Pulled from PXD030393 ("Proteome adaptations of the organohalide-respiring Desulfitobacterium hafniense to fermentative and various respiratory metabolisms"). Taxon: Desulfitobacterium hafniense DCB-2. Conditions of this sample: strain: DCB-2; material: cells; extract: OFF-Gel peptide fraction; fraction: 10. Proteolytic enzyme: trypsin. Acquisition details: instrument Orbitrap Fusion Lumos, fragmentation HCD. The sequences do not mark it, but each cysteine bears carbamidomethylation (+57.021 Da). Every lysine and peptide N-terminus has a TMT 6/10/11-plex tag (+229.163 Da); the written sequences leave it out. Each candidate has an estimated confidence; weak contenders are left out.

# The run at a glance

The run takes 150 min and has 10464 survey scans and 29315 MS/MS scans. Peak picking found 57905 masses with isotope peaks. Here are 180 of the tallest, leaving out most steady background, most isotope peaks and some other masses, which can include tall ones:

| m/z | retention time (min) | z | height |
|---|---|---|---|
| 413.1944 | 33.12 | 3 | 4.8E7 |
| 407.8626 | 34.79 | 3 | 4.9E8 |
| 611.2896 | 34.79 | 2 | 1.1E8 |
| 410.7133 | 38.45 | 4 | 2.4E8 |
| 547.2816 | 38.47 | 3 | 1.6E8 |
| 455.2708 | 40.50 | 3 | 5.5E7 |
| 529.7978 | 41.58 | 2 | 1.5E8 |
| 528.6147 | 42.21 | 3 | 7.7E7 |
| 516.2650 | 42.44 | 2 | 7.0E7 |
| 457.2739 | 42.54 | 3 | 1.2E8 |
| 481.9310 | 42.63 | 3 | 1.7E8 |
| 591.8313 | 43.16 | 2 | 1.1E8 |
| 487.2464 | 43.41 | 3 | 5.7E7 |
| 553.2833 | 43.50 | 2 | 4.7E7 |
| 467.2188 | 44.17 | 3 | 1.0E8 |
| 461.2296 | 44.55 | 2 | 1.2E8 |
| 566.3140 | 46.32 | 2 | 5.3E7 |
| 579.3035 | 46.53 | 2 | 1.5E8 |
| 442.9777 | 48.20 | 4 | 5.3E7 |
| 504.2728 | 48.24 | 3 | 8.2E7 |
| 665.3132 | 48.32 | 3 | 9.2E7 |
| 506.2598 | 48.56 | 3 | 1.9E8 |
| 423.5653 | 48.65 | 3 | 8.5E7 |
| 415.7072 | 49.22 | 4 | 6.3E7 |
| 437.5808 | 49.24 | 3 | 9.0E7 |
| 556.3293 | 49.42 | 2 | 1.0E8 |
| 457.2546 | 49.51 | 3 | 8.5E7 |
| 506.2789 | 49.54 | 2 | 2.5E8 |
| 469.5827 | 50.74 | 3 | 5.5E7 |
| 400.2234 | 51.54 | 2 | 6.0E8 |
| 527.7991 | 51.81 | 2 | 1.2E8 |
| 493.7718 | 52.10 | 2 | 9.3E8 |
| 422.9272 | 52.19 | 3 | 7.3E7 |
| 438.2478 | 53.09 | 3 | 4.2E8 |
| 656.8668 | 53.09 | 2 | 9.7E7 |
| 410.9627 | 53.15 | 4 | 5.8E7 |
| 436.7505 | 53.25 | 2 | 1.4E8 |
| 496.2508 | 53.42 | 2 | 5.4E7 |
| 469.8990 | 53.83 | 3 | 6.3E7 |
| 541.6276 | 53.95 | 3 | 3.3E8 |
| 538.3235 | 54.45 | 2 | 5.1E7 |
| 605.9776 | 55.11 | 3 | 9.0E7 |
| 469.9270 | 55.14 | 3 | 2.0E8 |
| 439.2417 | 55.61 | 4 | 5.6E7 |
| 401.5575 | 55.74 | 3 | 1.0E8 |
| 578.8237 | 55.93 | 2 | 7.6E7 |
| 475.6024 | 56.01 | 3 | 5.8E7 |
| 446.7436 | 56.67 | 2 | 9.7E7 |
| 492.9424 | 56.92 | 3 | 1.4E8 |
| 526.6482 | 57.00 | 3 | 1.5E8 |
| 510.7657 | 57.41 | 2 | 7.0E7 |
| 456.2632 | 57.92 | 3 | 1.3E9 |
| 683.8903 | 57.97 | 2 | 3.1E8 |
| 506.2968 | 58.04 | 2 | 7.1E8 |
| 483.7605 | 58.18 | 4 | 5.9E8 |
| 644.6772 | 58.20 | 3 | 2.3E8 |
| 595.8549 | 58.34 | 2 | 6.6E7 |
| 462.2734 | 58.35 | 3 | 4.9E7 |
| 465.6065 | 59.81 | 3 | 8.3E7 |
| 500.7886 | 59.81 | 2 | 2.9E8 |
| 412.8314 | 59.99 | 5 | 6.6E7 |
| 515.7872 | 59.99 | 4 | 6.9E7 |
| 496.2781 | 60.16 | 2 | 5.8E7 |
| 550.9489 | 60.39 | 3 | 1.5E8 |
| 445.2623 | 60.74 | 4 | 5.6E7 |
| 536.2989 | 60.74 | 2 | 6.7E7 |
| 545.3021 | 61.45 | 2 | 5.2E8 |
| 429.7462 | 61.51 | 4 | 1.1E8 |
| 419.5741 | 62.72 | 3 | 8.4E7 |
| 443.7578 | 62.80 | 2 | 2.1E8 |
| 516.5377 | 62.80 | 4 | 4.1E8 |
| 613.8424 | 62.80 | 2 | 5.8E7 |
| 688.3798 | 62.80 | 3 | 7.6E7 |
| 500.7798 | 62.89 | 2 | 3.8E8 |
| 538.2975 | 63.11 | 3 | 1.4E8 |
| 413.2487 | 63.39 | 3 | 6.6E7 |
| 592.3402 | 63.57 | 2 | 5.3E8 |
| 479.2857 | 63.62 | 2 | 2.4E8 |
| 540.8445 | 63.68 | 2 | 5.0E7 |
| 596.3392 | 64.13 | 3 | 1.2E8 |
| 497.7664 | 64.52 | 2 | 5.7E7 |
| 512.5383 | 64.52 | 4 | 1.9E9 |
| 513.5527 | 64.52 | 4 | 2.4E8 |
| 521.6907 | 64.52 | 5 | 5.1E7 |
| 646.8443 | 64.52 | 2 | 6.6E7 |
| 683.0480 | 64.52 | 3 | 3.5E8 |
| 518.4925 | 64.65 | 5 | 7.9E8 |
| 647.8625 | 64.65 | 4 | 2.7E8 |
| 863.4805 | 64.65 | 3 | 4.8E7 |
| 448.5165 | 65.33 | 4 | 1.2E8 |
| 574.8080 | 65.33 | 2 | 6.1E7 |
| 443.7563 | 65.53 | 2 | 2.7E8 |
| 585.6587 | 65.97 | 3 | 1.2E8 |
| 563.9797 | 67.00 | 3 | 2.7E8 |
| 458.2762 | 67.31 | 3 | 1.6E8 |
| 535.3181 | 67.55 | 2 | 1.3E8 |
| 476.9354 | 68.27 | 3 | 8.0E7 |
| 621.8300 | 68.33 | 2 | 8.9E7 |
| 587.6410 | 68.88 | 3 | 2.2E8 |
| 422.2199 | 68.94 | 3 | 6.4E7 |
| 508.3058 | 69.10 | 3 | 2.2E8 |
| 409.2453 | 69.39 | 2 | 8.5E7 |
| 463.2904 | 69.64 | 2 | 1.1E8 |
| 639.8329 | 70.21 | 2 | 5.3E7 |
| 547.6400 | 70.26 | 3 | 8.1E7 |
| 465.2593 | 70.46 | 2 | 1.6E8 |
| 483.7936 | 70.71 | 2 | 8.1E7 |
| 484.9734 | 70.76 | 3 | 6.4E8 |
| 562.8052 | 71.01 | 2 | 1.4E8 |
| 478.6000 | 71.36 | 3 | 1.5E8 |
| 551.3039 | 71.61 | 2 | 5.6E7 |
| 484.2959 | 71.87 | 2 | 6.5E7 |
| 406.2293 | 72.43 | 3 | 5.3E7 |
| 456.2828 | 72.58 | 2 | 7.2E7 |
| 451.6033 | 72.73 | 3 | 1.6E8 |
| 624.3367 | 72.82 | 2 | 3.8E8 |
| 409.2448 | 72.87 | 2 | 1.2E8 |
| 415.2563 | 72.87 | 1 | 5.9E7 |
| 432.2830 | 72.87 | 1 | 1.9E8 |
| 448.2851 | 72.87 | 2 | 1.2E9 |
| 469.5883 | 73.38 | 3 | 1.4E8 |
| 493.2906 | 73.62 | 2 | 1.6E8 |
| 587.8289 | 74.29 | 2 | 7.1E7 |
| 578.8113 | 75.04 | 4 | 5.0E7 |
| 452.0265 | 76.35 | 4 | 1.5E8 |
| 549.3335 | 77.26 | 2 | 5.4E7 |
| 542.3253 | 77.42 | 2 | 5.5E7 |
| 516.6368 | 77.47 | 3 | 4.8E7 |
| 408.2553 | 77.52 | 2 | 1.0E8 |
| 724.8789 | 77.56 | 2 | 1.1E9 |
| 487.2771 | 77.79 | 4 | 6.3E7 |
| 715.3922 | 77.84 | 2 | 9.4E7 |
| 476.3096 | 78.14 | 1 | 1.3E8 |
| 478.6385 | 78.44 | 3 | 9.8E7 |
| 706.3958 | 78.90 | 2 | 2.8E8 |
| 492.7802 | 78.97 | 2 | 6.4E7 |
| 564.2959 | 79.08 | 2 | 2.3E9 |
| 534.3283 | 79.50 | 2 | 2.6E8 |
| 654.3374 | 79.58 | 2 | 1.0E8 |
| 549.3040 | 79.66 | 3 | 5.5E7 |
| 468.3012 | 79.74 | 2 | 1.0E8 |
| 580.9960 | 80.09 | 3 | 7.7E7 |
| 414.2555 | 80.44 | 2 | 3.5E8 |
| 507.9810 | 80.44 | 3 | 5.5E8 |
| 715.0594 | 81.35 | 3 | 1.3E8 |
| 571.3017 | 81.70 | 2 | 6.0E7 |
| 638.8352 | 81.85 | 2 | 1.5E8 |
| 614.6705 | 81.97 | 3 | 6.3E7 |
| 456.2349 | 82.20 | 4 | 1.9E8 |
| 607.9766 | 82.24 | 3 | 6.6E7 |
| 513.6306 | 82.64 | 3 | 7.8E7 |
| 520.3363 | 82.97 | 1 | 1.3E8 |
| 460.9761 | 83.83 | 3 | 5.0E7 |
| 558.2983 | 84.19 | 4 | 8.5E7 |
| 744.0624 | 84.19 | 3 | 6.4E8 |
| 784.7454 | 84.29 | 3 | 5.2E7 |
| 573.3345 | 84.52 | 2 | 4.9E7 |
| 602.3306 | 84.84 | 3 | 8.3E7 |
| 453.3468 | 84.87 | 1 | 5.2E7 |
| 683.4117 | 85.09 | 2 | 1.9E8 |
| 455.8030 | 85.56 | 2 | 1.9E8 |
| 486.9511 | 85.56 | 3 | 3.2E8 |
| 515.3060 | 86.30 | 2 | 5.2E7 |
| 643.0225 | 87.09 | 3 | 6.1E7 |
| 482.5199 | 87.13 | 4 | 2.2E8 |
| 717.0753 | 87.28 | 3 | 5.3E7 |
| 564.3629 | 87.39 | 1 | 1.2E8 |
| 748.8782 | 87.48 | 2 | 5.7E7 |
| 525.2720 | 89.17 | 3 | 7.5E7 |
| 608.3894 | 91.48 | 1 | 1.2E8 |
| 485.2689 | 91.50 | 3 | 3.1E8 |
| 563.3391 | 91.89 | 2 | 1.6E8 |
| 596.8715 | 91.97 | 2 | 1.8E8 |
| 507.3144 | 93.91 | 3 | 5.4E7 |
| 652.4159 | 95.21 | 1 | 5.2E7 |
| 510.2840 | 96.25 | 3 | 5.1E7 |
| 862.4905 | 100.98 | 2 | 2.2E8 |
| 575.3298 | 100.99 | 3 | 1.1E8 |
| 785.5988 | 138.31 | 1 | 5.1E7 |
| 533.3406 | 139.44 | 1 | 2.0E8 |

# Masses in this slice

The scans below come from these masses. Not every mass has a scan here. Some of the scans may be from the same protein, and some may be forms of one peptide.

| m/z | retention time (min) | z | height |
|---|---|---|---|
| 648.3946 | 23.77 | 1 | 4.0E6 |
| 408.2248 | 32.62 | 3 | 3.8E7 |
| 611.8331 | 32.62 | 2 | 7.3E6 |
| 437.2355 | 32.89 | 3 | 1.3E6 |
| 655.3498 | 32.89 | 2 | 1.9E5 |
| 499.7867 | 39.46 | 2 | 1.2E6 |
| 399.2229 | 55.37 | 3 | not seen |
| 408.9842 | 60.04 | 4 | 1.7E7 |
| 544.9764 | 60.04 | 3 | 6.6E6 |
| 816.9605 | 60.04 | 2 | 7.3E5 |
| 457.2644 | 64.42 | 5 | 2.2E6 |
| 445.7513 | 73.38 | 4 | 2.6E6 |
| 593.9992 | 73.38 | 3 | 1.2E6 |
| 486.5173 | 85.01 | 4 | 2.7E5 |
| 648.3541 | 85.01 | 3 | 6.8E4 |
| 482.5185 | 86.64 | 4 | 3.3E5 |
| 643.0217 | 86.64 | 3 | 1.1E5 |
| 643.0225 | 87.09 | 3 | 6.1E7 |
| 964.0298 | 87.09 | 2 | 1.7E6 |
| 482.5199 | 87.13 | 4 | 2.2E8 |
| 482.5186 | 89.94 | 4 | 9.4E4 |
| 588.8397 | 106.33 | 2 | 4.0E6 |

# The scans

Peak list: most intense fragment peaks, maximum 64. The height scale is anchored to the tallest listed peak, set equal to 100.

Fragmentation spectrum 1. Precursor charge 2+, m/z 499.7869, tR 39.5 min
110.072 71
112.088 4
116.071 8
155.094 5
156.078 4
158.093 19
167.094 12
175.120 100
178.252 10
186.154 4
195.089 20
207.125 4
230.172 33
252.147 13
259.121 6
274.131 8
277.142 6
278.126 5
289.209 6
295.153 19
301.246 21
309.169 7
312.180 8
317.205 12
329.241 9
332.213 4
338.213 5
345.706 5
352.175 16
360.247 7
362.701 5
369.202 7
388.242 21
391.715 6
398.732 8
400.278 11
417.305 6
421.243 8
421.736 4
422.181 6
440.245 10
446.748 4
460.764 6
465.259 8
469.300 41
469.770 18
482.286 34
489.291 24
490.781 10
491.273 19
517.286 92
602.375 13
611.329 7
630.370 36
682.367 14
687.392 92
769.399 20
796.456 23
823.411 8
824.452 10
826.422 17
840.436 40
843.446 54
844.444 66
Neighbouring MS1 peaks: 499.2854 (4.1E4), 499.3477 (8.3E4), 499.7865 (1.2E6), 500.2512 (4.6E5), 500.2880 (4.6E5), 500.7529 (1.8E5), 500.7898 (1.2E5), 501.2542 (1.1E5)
Suggested sequence: SAEIGHR, 0.99
Source protein: Nicotinate-nucleotide--dimethylbenzimidazole phosphoribosyltransferase (cobT, B8G2F3)
Peak identities: y1 (175.120) | b5 (687.392) | b3 (517.286) | immonium H (110.072) | b4 (630.370) | y4 (482.286) | whole tag (230.172) | a3 (489.291) | a6 (796.456) | b2 (388.242) | GH internal (195.089) | y1-NH3 (158.093) | precursor-NH3²⁺ (491.273) | y2-NH3 (295.153) | y3-NH3 (352.175) | y6 (682.367) | a4 (602.375) | GH-CO internal (167.094) | b1 (317.205) | b6 (824.452) | precursor-H2O²⁺ (490.781) | y4-NH3 (465.259) | y2 (312.180) | a2 (360.247) | y3 (369.202) | y5 (611.329) | a1 (289.209) | immonium R-NH3 (112.088)

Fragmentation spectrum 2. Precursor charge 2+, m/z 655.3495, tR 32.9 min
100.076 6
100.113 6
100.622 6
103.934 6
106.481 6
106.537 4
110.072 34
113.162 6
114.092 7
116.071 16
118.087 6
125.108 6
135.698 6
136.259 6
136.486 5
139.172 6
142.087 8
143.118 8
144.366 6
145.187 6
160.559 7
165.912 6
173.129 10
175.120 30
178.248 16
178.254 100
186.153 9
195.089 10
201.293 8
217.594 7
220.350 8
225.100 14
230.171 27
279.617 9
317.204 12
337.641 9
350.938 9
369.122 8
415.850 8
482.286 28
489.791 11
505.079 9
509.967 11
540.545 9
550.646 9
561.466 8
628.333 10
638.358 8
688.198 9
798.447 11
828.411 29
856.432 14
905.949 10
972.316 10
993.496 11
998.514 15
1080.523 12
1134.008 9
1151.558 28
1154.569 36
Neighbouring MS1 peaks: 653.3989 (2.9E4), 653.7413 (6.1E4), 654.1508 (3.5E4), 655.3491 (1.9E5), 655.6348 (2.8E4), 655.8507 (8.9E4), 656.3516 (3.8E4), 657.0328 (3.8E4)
Compared with scan 1, the neutral mass is about 311.13 Da heavier. Recurring here: that scan's b1, y1 and y4. Shifted by that mass: that scan's b3 to 828.411 (b6 here), b5 to 998.514 (b8 here), y6 to 993.496 (y9 here).
Suggested sequence: SHSSAEIGHR, 0.99
Source protein: Nicotinate-nucleotide--dimethylbenzimidazole phosphoribosyltransferase (cobT, B8G2F3)
Peak identities: immonium H (110.072) | y1 (175.120) | b6 (828.411) | y4 (482.286) | whole tag (230.171) | b8 (998.514) | y8 (856.432) | b1 (317.204) | y9 (993.496) | b4 (628.333)

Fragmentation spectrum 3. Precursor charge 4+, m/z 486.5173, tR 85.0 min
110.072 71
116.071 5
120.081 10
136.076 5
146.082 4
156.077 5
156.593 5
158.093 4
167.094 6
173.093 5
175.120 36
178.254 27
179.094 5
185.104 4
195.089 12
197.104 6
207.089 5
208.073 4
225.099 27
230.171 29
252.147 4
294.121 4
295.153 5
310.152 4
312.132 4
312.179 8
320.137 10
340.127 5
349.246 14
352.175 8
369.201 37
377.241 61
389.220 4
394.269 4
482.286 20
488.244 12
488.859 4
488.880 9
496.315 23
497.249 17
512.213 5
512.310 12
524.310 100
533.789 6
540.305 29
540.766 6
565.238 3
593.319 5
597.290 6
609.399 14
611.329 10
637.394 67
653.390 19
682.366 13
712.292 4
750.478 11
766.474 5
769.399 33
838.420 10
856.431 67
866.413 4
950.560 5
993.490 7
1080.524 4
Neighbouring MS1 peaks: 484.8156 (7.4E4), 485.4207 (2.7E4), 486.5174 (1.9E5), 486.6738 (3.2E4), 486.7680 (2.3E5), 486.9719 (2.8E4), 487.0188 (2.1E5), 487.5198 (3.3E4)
Against scan 2, the neutral mass is about 633.36 Da heavier. Shared peaks include that scan's y1, y4, y8 and y9. Shifted by that mass: that scan's b1 to 950.560 (b6 here).
Suggested sequence: FFLIP(+15.99)SHSSAEIGHR, 0.90
Source protein: Nicotinate-nucleotide--dimethylbenzimidazole phosphoribosyltransferase (cobT, B8G2F3)
Peak identities: b2 (524.310) | immonium H (110.072) | b3 (637.394) | y8 (856.431) | b1 (377.241) | y3 (369.201) | y1 (175.120) | y7 (769.399) | whole tag (230.171) | SH internal (225.099) | a2 (496.315) | y4 (482.286) | y9²⁺ (497.249) | a3 (609.399) | a1 (349.246) | y6 (682.366) | y9-H2O²⁺ (488.244) | GH internal (195.089) | b4 (750.478) | y5 (611.329) | immonium F (120.081) | y8-H2O (838.420) | y2 (312.179) | y3-NH3 (352.175) | y9 (993.490) | y11²⁺ (597.290) | SH-CO internal (197.104) | GH-CO internal (167.094) | y10²⁺ (540.766) | b6 (950.560) | y5-H2O (593.319) | y2²⁺ (156.593) | P(+15.99)SHSS internal (512.213) | SH-H2O internal (207.089) | y2-NH3 (295.153) | y3²⁺ (185.104) | SHS-H2O internal (294.121) | SHS internal (312.132) | y1-NH3 (158.093) | y10 (1080.524)

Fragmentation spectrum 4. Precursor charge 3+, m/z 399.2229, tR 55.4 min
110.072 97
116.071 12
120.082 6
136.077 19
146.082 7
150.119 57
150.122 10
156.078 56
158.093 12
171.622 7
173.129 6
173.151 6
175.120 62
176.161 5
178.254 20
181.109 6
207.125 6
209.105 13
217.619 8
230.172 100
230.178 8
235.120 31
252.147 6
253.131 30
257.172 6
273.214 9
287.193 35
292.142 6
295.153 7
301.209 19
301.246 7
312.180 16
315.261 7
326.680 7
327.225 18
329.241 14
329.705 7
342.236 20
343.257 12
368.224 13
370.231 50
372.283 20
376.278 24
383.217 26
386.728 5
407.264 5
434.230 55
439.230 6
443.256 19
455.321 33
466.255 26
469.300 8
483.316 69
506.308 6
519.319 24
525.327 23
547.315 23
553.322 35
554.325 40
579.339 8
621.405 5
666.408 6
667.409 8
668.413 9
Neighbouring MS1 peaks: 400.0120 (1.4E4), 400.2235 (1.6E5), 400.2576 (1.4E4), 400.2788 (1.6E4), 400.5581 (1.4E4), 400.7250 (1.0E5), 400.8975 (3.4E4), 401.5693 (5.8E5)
Suggested sequence: PPELM(+15.99)AHR, 0.99
Source protein: Nicotinate-nucleotide--dimethylbenzimidazole phosphoribosyltransferase (cobT, B8G2F3)
Peak identities: whole tag (230.172) | immonium H (110.072) | y1 (175.120) | b3 (553.322) | y3 (383.217) | y4-CH4SO (466.255) | a3 (525.327) | b1 (327.225) | y2 (312.180) | y1-NH3 (158.093) | y5-CH4SO (579.339) | y2-NH3 (295.153) | b4 (666.408)

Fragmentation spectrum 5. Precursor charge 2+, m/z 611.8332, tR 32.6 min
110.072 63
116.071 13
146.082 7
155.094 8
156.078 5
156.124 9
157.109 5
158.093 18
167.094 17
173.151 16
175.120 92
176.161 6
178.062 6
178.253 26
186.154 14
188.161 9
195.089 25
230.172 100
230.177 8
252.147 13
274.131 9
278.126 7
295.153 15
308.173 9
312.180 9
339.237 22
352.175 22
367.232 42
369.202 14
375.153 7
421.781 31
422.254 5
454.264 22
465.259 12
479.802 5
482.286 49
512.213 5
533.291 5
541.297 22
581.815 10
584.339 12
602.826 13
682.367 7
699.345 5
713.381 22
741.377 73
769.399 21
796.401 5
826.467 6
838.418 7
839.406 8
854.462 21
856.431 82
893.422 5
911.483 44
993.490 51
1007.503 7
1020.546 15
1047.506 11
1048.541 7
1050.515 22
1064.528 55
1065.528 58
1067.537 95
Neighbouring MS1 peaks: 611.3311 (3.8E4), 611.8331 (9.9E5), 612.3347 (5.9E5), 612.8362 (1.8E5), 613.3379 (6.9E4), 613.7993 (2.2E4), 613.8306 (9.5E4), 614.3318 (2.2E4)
Against scan 2, the neutral mass is about 87.03 Da lighter. Shared peaks include that scan's y1, y4 and y8. Shifted by that mass: that scan's b4 to 541.297 (b3 here), b6 to 741.377 (b5 here), b8 to 911.483 (b7 here).
Suggested sequence: HSSAEIGHR, 0.99
Source protein: Nicotinate-nucleotide--dimethylbenzimidazole phosphoribosyltransferase (cobT, B8G2F3)
Peak identities: whole tag (230.172) | y1 (175.120) | y8 (856.431) | b5 (741.377) | immonium H (110.072) | y4 (482.286) | b7 (911.483) | b1 (367.232) | GH internal (195.089) | b2 (454.264) | a5 (713.381) | y3-NH3 (352.175) | b3 (541.297) | a1 (339.237) | y7 (769.399) | b6 (854.462) | y1-NH3 (158.093) | GH-CO internal (167.094) | a8 (1020.546) | y2-NH3 (295.153) | y3 (369.202) | precursor-H2O²⁺ (602.826) | y4-NH3 (465.259) | IGH internal (308.173) | y2 (312.180) | y8-NH3 (839.406) | y6 (682.367) | y8-H2O (838.418) | b8 (1048.541) | SSAE internal (375.153) | a6 (826.467) | y1-H2O (157.109)

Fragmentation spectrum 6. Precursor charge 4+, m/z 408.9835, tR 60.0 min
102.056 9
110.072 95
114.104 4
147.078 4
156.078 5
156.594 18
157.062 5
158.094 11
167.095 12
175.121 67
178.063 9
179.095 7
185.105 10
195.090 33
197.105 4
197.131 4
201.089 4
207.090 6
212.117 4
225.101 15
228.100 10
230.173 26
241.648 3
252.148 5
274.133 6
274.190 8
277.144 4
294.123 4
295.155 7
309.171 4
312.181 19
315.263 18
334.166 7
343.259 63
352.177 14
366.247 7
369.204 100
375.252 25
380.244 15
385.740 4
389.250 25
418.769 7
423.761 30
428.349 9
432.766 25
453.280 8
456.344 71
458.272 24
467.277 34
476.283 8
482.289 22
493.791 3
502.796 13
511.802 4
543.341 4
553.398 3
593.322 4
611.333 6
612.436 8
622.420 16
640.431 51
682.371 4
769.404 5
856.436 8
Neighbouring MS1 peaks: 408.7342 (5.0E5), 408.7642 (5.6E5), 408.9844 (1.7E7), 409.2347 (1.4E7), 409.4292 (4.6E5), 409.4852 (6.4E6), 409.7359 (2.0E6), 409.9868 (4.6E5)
Compared with scan 2, the neutral mass is about 323.22 Da heavier. The peaks in common include that scan's y1, y4 and y8. Shifted by that mass: that scan's b1 to 640.431 (b4 here).
Suggested sequence: LIPSHSSAEIGHR, 0.99
Source protein: Nicotinate-nucleotide--dimethylbenzimidazole phosphoribosyltransferase (cobT, B8G2F3)
Peak identities: y3 (369.204) | immonium H (110.072) | b2 (456.344) | y1 (175.121) | b1 (343.259) | b4 (640.431) | b7-H2O²⁺ (467.277) | GH internal (195.090) | b6-H2O²⁺ (423.761) | whole tag (230.173) | b5²⁺ (389.250) | b6²⁺ (432.766) | y4 (482.289) | y2 (312.181) | a1 (315.263) | y2²⁺ (156.594) | b4-H2O (622.420) | SH internal (225.101) | b5-H2O²⁺ (380.244) | y3-NH3 (352.177) | b8-H2O²⁺ (502.796) | GH-CO internal (167.095) | y1-NH3 (158.094) | y3²⁺ (185.105) | a2 (428.349) | immonium E (102.056) | a4 (612.436) | y8 (856.436) | b7²⁺ (476.283) | y2-NH3 (295.155) | SH-H2O internal (207.090) | y5 (611.333) | y7 (769.404) | y6 (682.371) | y5-H2O (593.322) | SH-CO internal (197.105) | b8²⁺ (511.802) | AE internal (201.089) | y4²⁺ (241.648) | b3 (553.398)

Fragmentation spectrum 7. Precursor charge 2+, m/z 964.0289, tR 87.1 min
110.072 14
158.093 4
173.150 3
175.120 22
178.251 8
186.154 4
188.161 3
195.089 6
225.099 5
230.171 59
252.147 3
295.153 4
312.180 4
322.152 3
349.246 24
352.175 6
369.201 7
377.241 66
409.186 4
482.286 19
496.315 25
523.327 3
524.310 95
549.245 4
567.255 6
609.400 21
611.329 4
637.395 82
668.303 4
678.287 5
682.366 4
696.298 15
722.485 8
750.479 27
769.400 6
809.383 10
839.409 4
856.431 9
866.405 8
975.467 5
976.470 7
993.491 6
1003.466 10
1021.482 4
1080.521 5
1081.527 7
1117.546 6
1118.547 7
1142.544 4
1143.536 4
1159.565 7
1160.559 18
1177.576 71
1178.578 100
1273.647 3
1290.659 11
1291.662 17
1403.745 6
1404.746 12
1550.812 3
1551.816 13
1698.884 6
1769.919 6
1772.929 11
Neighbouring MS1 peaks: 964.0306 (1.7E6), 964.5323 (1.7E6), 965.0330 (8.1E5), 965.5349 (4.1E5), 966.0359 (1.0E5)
Against scan 3, the neutral mass is about 16.00 Da lighter. Recurring here: scan 3's y3, y4, y5, y6, y7, y8, y9 and y10.
Suggested sequence: FFLIPSHSSAEIGHR, 0.99
Source protein: Nicotinate-nucleotide--dimethylbenzimidazole phosphoribosyltransferase (cobT, B8G2F3)
Peak identities: y11 isotope (1178.578) | b2 (524.310) | b3 (637.395) | y11 (1177.576) | b1 (377.241) | whole tag (230.171) | b4 (750.479) | a2 (496.315) | a1 (349.246) | y1 (175.120) | a3 (609.400) | y4 (482.286) | y11-NH3 (1160.559) | y12 isotope (1291.662) | immonium H (110.072) | y12 (1290.659) | y8 (856.431) | a4 (722.485) | y9-NH3 (976.470) | y11-H2O (1159.565) | y3 (369.201) | y3-NH3 (352.175) | y13 (1403.745) | GH internal (195.089) | y7 (769.400) | PSHSSA internal (567.255) | y9 (993.491) | SH internal (225.099) | y10 (1080.521) | y2-NH3 (295.153) | y1-NH3 (158.093) | y8-NH3 (839.409) | PSHS internal (409.186) | y6 (682.366) | y5 (611.329) | y2 (312.180) | y14 (1550.812) | PSH internal (322.152)

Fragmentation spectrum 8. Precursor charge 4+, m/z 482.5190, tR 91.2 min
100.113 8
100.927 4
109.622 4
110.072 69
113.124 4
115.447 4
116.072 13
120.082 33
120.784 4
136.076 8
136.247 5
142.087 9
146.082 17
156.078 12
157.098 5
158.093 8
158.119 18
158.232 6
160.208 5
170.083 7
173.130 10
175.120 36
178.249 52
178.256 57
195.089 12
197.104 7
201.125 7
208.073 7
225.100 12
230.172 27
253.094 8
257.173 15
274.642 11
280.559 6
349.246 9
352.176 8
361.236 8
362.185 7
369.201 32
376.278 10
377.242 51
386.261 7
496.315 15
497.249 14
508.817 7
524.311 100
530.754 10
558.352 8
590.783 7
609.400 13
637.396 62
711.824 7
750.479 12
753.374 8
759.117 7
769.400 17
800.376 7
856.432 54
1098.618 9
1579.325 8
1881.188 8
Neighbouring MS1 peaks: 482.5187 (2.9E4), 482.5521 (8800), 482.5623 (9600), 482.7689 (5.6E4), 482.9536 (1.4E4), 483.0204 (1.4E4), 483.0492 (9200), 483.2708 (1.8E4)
Same neutral mass as scan 7, in a different charge state, but 4 min later. The peaks in common include scan 7's b1, b2, b3, b4, y1, y3, y7 and y8.
Suggested sequence: FFLIPSHSSAEIGHR, 0.99
Source protein: Nicotinate-nucleotide--dimethylbenzimidazole phosphoribosyltransferase (cobT, B8G2F3)
Peak identities: b2 (524.311) | immonium H (110.072) | b3 (637.396) | y8 (856.432) | b1 (377.242) | y1 (175.120) | immonium F (120.082) | y3 (369.201) | whole tag (230.172) | y7 (769.400) | a2 (496.315) | y9²⁺ (497.249) | a3 (609.400) | SH internal (225.100) | b4 (750.479) | GH internal (195.089) | a1 (349.246) | y1-NH3 (158.093) | y3-NH3 (352.176) | SH-CO internal (197.104)

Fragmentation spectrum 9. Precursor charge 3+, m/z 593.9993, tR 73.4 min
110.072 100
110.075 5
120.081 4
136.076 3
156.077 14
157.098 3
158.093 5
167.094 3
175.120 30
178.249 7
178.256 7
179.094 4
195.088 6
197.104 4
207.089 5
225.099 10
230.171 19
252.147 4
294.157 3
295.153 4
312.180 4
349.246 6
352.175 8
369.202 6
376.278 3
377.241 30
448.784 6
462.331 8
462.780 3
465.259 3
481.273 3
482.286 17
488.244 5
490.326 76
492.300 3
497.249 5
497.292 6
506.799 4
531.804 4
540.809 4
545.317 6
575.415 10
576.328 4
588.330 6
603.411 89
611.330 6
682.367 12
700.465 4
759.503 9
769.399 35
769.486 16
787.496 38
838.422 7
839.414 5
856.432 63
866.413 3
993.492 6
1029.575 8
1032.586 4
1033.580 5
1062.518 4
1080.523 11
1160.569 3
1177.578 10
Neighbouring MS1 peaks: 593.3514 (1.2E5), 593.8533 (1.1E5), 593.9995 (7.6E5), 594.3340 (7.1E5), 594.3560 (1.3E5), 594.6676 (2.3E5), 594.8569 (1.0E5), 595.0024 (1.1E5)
Against scan 7, this peptide measures about 147.07 Da lighter. Recurring here: that scan's y4, y5, y6, y7, y8, y9, y10 and y11. Shifted by that mass: scan 7's b3 to 490.326 (b2 here), b4 to 603.411 (b3 here).
Suggested sequence: FLIPSHSSAEIGHR, 0.99
Source protein: Nicotinate-nucleotide--dimethylbenzimidazole phosphoribosyltransferase (cobT, B8G2F3)
Peak identities: immonium H (110.072) | b3 (603.411) | b2 (490.326) | y8 (856.432) | b5 (787.496) | y7 (769.399) | b1 (377.241) | y1 (175.120) | whole tag (230.171) | y4 (482.286) | b5-H2O (769.486) | y6 (682.367) | y10 (1080.523) | a3 (575.415) | y11 (1177.578) | SH internal (225.099) | a5 (759.503) | a2 (462.331) | y3-NH3 (352.175) | y8-H2O (838.422) | GH internal (195.088) | y5 (611.330) | a1 (349.246) | b7-H2O²⁺ (497.292) | y9 (993.492) | y3 (369.202) | y9-H2O²⁺ (488.244) | y1-NH3 (158.093) | SH-H2O internal (207.089) | y9²⁺ (497.249) | immonium F (120.081) | b4 (700.465) | y2-NH3 (295.153) | y2 (312.180) | b8-H2O²⁺ (540.809) | SH-CO internal (197.104) | y10-H2O (1062.518) | b9-H2O²⁺ (576.328) | GH-CO internal (167.094) | b6²⁺ (462.780) | y4-NH3 (465.259)

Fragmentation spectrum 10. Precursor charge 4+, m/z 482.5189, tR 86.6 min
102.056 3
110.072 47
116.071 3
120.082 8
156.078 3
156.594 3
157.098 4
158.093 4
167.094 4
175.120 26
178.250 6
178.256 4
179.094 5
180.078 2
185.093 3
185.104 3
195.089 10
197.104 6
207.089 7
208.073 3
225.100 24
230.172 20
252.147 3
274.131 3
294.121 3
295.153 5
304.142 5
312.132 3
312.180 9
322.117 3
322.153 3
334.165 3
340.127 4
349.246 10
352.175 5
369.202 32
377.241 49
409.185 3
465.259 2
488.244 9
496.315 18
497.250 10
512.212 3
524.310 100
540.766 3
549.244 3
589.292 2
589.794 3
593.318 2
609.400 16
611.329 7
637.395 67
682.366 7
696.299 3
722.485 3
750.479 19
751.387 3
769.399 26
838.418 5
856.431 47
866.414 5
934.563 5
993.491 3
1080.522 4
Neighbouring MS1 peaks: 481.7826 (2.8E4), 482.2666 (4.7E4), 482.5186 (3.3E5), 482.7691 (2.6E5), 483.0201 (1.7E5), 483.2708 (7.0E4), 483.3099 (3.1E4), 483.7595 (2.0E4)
Same precursor as scan 8, but 5 min earlier. The peaks in common include scan 8's b2, b3, b4, y1, y3, y7, y8 and y9²⁺.
Suggested sequence: FFLIPSHSSAEIGHR, 0.99
Source protein: Nicotinate-nucleotide--dimethylbenzimidazole phosphoribosyltransferase (cobT, B8G2F3)
Peak identities: b2 (524.310) | b3 (637.395) | b1 (377.241) | immonium H (110.072) | y8 (856.431) | y3 (369.202) | y1 (175.120) | y7 (769.399) | SH internal (225.100) | whole tag (230.172) | b4 (750.479) | a2 (496.315) | a3 (609.400) | GH internal (195.089) | y9²⁺ (497.250) | a1 (349.246) | y9-H2O²⁺ (488.244) | y2 (312.180) | immonium F (120.082) | y6 (682.366) | y5 (611.329) | SH-H2O internal (207.089) | SH-CO internal (197.104) | y3-NH3 (352.175) | PSH-H2O internal (304.142) | y8-H2O (838.418) | b6 (934.563) | y2-NH3 (295.153) | y10 (1080.522) | GH-CO internal (167.094) | PS-CO internal (157.098) | y1-NH3 (158.093) | y2²⁺ (156.594) | y9 (993.491) | SHS-H2O internal (294.121) | PSH internal (322.153) | y10²⁺ (540.766) | immonium E (102.056) | PSHS internal (409.185) | SHS internal (312.132) | y11²⁺ isotope (589.794) | y3²⁺ (185.104) | y7-H2O (751.387) | PS internal (185.093) | a4 (722.485) | y4-NH3 (465.259) | y11²⁺ (589.292) | y5-H2O (593.318)

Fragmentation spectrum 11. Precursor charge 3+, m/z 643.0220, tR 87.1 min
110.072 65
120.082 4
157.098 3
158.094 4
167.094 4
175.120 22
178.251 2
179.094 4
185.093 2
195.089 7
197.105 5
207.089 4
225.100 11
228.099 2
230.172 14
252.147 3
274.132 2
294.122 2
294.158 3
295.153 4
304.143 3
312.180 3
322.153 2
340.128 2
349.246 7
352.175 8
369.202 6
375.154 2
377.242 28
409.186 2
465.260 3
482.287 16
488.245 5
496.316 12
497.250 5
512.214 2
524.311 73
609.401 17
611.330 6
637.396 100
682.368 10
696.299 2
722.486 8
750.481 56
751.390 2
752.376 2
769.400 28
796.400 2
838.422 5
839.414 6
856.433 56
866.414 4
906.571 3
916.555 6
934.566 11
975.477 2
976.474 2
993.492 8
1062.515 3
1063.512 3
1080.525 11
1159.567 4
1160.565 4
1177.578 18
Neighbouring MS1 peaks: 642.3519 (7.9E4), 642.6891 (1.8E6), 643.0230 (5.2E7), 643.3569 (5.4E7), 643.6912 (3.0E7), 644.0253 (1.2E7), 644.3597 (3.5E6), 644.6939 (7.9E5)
The same neutral mass as scan 7, at another charge and at about the same time. Recurring here: scan 7's y4, y5, y6, y7, y8, y9, y10 and y11.
Suggested sequence: FFLIPSHSSAEIGHR, 0.99
Source protein: Nicotinate-nucleotide--dimethylbenzimidazole phosphoribosyltransferase (cobT, B8G2F3)
Peak identities: b3 (637.396) | b2 (524.311) | immonium H (110.072) | b4 (750.481) | y8 (856.433) | b1 (377.242) | y7 (769.400) | y1 (175.120) | y11 (1177.578) | a3 (609.401) | y4 (482.287) | whole tag (230.172) | a2 (496.316) | b6 (934.566) | SH internal (225.100) | y10 (1080.525) | y6 (682.368) | y9 (993.492) | a4 (722.486) | y3-NH3 (352.175) | a1 (349.246) | GH internal (195.089) | y3 (369.202) | y5 (611.330) | b6-H2O (916.555) | y8-NH3 (839.414) | y8-H2O (838.422) | y9²⁺ (497.250) | y9-H2O²⁺ (488.245) | SH-CO internal (197.105) | y11-H2O isotope (1160.565) | SH-H2O internal (207.089) | y11-H2O (1159.567) | y2-NH3 (295.153) | immonium F (120.082) | GH-CO internal (167.094) | y1-NH3 (158.094) | PS-CO internal (157.098) | y10-H2O isotope (1063.512) | PSH-H2O internal (304.143) | y4-NH3 (465.260) | y10-H2O (1062.515) | y2 (312.180) | a6 (906.571) | y7-NH3 (752.376) | y9-NH3 (976.474) | SSAE internal (375.154) | y7-H2O (751.390) | PS internal (185.093) | PSHS internal (409.186) | y9-H2O (975.477) | PSH internal (322.153)

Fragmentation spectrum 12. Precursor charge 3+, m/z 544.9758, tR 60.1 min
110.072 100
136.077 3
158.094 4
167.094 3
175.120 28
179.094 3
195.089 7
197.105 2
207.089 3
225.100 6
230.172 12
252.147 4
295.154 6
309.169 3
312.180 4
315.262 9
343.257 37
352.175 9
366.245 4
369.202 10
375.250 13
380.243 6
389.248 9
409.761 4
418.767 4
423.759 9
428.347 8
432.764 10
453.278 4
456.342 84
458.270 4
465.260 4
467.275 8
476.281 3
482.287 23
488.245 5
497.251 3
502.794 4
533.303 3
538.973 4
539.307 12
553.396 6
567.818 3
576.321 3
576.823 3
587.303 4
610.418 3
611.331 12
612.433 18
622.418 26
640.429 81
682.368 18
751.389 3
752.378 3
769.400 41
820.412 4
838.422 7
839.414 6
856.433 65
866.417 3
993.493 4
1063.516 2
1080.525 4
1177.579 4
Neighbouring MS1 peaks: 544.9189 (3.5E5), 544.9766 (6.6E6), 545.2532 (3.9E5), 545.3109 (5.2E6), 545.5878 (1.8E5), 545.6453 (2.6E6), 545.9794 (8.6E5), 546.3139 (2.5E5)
Same neutral mass as scan 6, at another charge and at about the same time. The peaks in common include scan 6's y1, y2, y3, y4, y5, y6, y7 and y8.
Suggested sequence: LIPSHSSAEIGHR, 0.99
Source protein: Nicotinate-nucleotide--dimethylbenzimidazole phosphoribosyltransferase (cobT, B8G2F3)
Peak identities: immonium H (110.072) | b2 (456.342) | b4 (640.429) | y8 (856.433) | y7 (769.400) | b1 (343.257) | y1 (175.120) | b4-H2O (622.418) | y4 (482.287) | y6 (682.368) | a4 (612.433) | y5 (611.331) | whole tag (230.172) | y3 (369.202) | b6²⁺ (432.764) | b5²⁺ (389.248) | a1 (315.262) | y3-NH3 (352.175) | b6-H2O²⁺ (423.759) | a2 (428.347) | b7-H2O²⁺ (467.275) | y8-H2O (838.422) | GH internal (195.089) | y8-NH3 (839.414) | SH internal (225.100) | y2-NH3 (295.154) | b5-H2O²⁺ (380.243) | b3 (553.396) | y9-H2O²⁺ (488.245) | y4-NH3 (465.260) | precursor-H2O³⁺ (538.973) | y9 (993.493) | y10 (1080.525) | y1-NH3 (158.094) | y2 (312.180) | y11 (1177.579) | b8-H2O²⁺ (502.794) | y7-H2O (751.389) | y9²⁺ (497.251) | y7-NH3 (752.378) | b9²⁺ isotope (576.823) | b9²⁺ (576.321) | GH-CO internal (167.094) | SH-H2O internal (207.089) | b7²⁺ (476.281) | SH-CO internal (197.105)

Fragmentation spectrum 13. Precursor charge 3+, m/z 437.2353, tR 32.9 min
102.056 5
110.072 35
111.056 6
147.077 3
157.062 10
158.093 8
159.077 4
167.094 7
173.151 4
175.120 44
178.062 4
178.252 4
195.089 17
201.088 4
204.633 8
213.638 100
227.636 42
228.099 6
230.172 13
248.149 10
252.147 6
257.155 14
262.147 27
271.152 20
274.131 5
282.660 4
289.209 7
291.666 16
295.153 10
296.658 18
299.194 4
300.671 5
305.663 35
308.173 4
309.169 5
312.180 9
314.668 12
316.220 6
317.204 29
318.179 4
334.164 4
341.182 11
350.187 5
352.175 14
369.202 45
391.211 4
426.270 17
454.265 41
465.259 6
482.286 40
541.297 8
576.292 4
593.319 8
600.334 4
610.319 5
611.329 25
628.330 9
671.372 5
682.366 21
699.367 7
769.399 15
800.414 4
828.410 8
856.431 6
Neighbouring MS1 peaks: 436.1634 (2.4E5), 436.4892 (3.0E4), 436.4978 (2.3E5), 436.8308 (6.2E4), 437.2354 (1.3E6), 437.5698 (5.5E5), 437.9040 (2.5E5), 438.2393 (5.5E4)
The same neutral mass as scan 2, at another charge and at about the same time. Recurring here: scan 2's b1, b4, b6, y1, y4 and y8.
Suggested sequence: SHSSAEIGHR, 0.99
Source protein: Nicotinate-nucleotide--dimethylbenzimidazole phosphoribosyltransferase (cobT, B8G2F3)
Peak identities: y3 (369.202) | y1 (175.120) | b2²⁺ (227.636) | b2 (454.265) | y4 (482.286) | b4-H2O²⁺ (305.663) | immonium H (110.072) | b1 (317.204) | b3-H2O²⁺ (262.147) | y5 (611.329) | y6 (682.366) | b3²⁺ (271.152) | a2 (426.270) | GH internal (195.089) | y7 (769.399) | y3-NH3 (352.175) | whole tag (230.172) | b4²⁺ (314.668) | b5-H2O²⁺ (341.182) | y2-NH3 (295.153) | y2 (312.180) | b4 (628.330) | y1-NH3 (158.093) | y5-H2O (593.319) | b3 (541.297) | b6 (828.410) | a1 (289.209) | GH-CO internal (167.094) | b5 (699.367) | y4-NH3 (465.259) | y8 (856.431) | a5 (671.372) | immonium E (102.056) | b4-H2O (610.319) | b5²⁺ (350.187) | a4 (600.334) | IGH internal (308.173) | AE internal (201.088) | a6 (800.414) | SA internal (159.077)

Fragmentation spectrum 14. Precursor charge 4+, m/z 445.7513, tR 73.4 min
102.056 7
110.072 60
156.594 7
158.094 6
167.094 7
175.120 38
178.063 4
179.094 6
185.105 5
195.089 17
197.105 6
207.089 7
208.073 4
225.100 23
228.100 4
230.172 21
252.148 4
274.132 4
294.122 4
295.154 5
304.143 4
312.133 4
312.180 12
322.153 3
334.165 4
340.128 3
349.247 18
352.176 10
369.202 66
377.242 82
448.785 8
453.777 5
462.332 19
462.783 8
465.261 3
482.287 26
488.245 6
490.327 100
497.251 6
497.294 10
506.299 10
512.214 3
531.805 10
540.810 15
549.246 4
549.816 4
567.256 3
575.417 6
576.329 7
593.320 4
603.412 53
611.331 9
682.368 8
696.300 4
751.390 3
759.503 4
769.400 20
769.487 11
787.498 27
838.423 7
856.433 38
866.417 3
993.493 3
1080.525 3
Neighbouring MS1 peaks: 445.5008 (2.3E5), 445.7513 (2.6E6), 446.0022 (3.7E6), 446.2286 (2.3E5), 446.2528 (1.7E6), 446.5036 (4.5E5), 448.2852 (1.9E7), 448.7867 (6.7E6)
The same neutral mass as scan 9, at another charge and at about the same time. The peaks in common include that scan's y4, y5, y6, y7, y8, y9, y9²⁺ and y10.
Suggested sequence: FLIPSHSSAEIGHR, 0.99
Source protein: Nicotinate-nucleotide--dimethylbenzimidazole phosphoribosyltransferase (cobT, B8G2F3)
Peak identities: b2 (490.327) | b1 (377.242) | y3 (369.202) | immonium H (110.072) | b3 (603.412) | y8 (856.433) | y1 (175.120) | b5 (787.498) | y4 (482.287) | SH internal (225.100) | whole tag (230.172) | y7 (769.400) | a2 (462.332) | a1 (349.247) | GH internal (195.089) | b8-H2O²⁺ (540.810) | y2 (312.180) | b5-H2O (769.487) | y3-NH3 (352.176) | b7-H2O²⁺ (497.294) | b7²⁺ (506.299) | y5 (611.331) | y6 (682.368) | b6²⁺ (462.783) | y8-H2O (838.423) | GH-CO internal (167.094) | immonium E (102.056) | y2²⁺ (156.594) | SH-H2O internal (207.089) | b9-H2O²⁺ (576.329) | a3 (575.417) | y1-NH3 (158.094) | SH-CO internal (197.105) | y9-H2O²⁺ (488.245) | y9²⁺ (497.251) | y3²⁺ (185.105) | y2-NH3 (295.154) | b6-H2O²⁺ (453.777) | b8²⁺ (549.816) | PSH-H2O internal (304.143) | SHS-H2O internal (294.122) | y5-H2O (593.320) | a5 (759.503) | SHS internal (312.133) | y9 (993.493) | y7-H2O (751.390) | y10 (1080.525) | y4-NH3 (465.261) | PSHSSA internal (567.256) | PSH internal (322.153)

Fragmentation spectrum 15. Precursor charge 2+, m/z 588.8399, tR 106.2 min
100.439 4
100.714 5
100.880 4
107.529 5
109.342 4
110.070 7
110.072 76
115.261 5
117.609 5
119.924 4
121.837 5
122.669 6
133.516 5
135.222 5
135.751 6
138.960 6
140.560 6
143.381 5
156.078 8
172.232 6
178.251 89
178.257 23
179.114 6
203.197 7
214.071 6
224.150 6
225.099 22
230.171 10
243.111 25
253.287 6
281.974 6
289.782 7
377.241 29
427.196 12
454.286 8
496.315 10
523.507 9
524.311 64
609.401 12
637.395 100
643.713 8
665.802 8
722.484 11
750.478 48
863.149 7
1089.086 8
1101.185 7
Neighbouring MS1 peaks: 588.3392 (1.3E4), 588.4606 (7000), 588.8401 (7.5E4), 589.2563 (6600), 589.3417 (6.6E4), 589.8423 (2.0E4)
Against scan 7, this peptide measures about 750.38 Da lighter. Shared peaks include scan 7's b1, b2, b3 and b4. Moved by the same mass: that scan's y9 to 243.111 (y2 here), y11 to 427.196 (y4 here).
Suggested sequence: FFLIPSHS, 0.95
Source protein: Nicotinate-nucleotide--dimethylbenzimidazole phosphoribosyltransferase (cobT, B8G2F3)
Peak identities: b3 (637.395) | immonium H (110.072) | b2 (524.311) | b4 (750.478) | b1 (377.241) | y2 (243.111) | y2-H2O (225.099) | a3 (609.401) | y4 (427.196) | a4 (722.484) | a2 (496.315) | whole tag (230.171)

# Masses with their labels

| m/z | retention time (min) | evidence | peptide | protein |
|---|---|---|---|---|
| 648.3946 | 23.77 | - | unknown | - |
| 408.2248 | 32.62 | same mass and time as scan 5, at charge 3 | HSSAEIGHR | cobT |
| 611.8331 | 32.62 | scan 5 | HSSAEIGHR | cobT |
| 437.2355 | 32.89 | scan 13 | SHSSAEIGHR | cobT |
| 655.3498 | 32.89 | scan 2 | SHSSAEIGHR | cobT |
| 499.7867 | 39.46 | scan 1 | SAEIGHR | cobT |
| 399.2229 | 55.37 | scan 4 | PPELM(+15.99)AHR | cobT |
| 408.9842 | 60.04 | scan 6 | LIPSHSSAEIGHR | cobT |
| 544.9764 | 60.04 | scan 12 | LIPSHSSAEIGHR | cobT |
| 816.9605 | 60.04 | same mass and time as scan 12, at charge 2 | LIPSHSSAEIGHR | cobT |
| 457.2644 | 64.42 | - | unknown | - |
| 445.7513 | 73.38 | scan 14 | FLIPSHSSAEIGHR | cobT |
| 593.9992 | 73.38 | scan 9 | FLIPSHSSAEIGHR | cobT |
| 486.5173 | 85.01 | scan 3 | FFLIP(+15.99)SHSSAEIGHR | cobT |
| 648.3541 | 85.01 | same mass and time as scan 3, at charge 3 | FFLIP(+15.99)SHSSAEIGHR | cobT |
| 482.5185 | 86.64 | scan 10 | FFLIPSHSSAEIGHR | cobT |
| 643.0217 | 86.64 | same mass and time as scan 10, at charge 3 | FFLIPSHSSAEIGHR | cobT |
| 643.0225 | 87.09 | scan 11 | FFLIPSHSSAEIGHR | cobT |
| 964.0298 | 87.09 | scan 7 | FFLIPSHSSAEIGHR | cobT |
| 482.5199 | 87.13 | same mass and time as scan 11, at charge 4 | FFLIPSHSSAEIGHR | cobT |
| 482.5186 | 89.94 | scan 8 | FFLIPSHSSAEIGHR | cobT |
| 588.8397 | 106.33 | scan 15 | FFLIPSHS | cobT |

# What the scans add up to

- Scans 1, 2, 3, 4, 5, 6, 7, 8, 9, 10, 11, 12, 13, 14 and 15: 8 peptides of Nicotinate-nucleotide--dimethylbenzimidazole phosphoribosyltransferase (cobT, B8G2F3). These scans cover residues 140-147 and 301-315 of its 368 residues.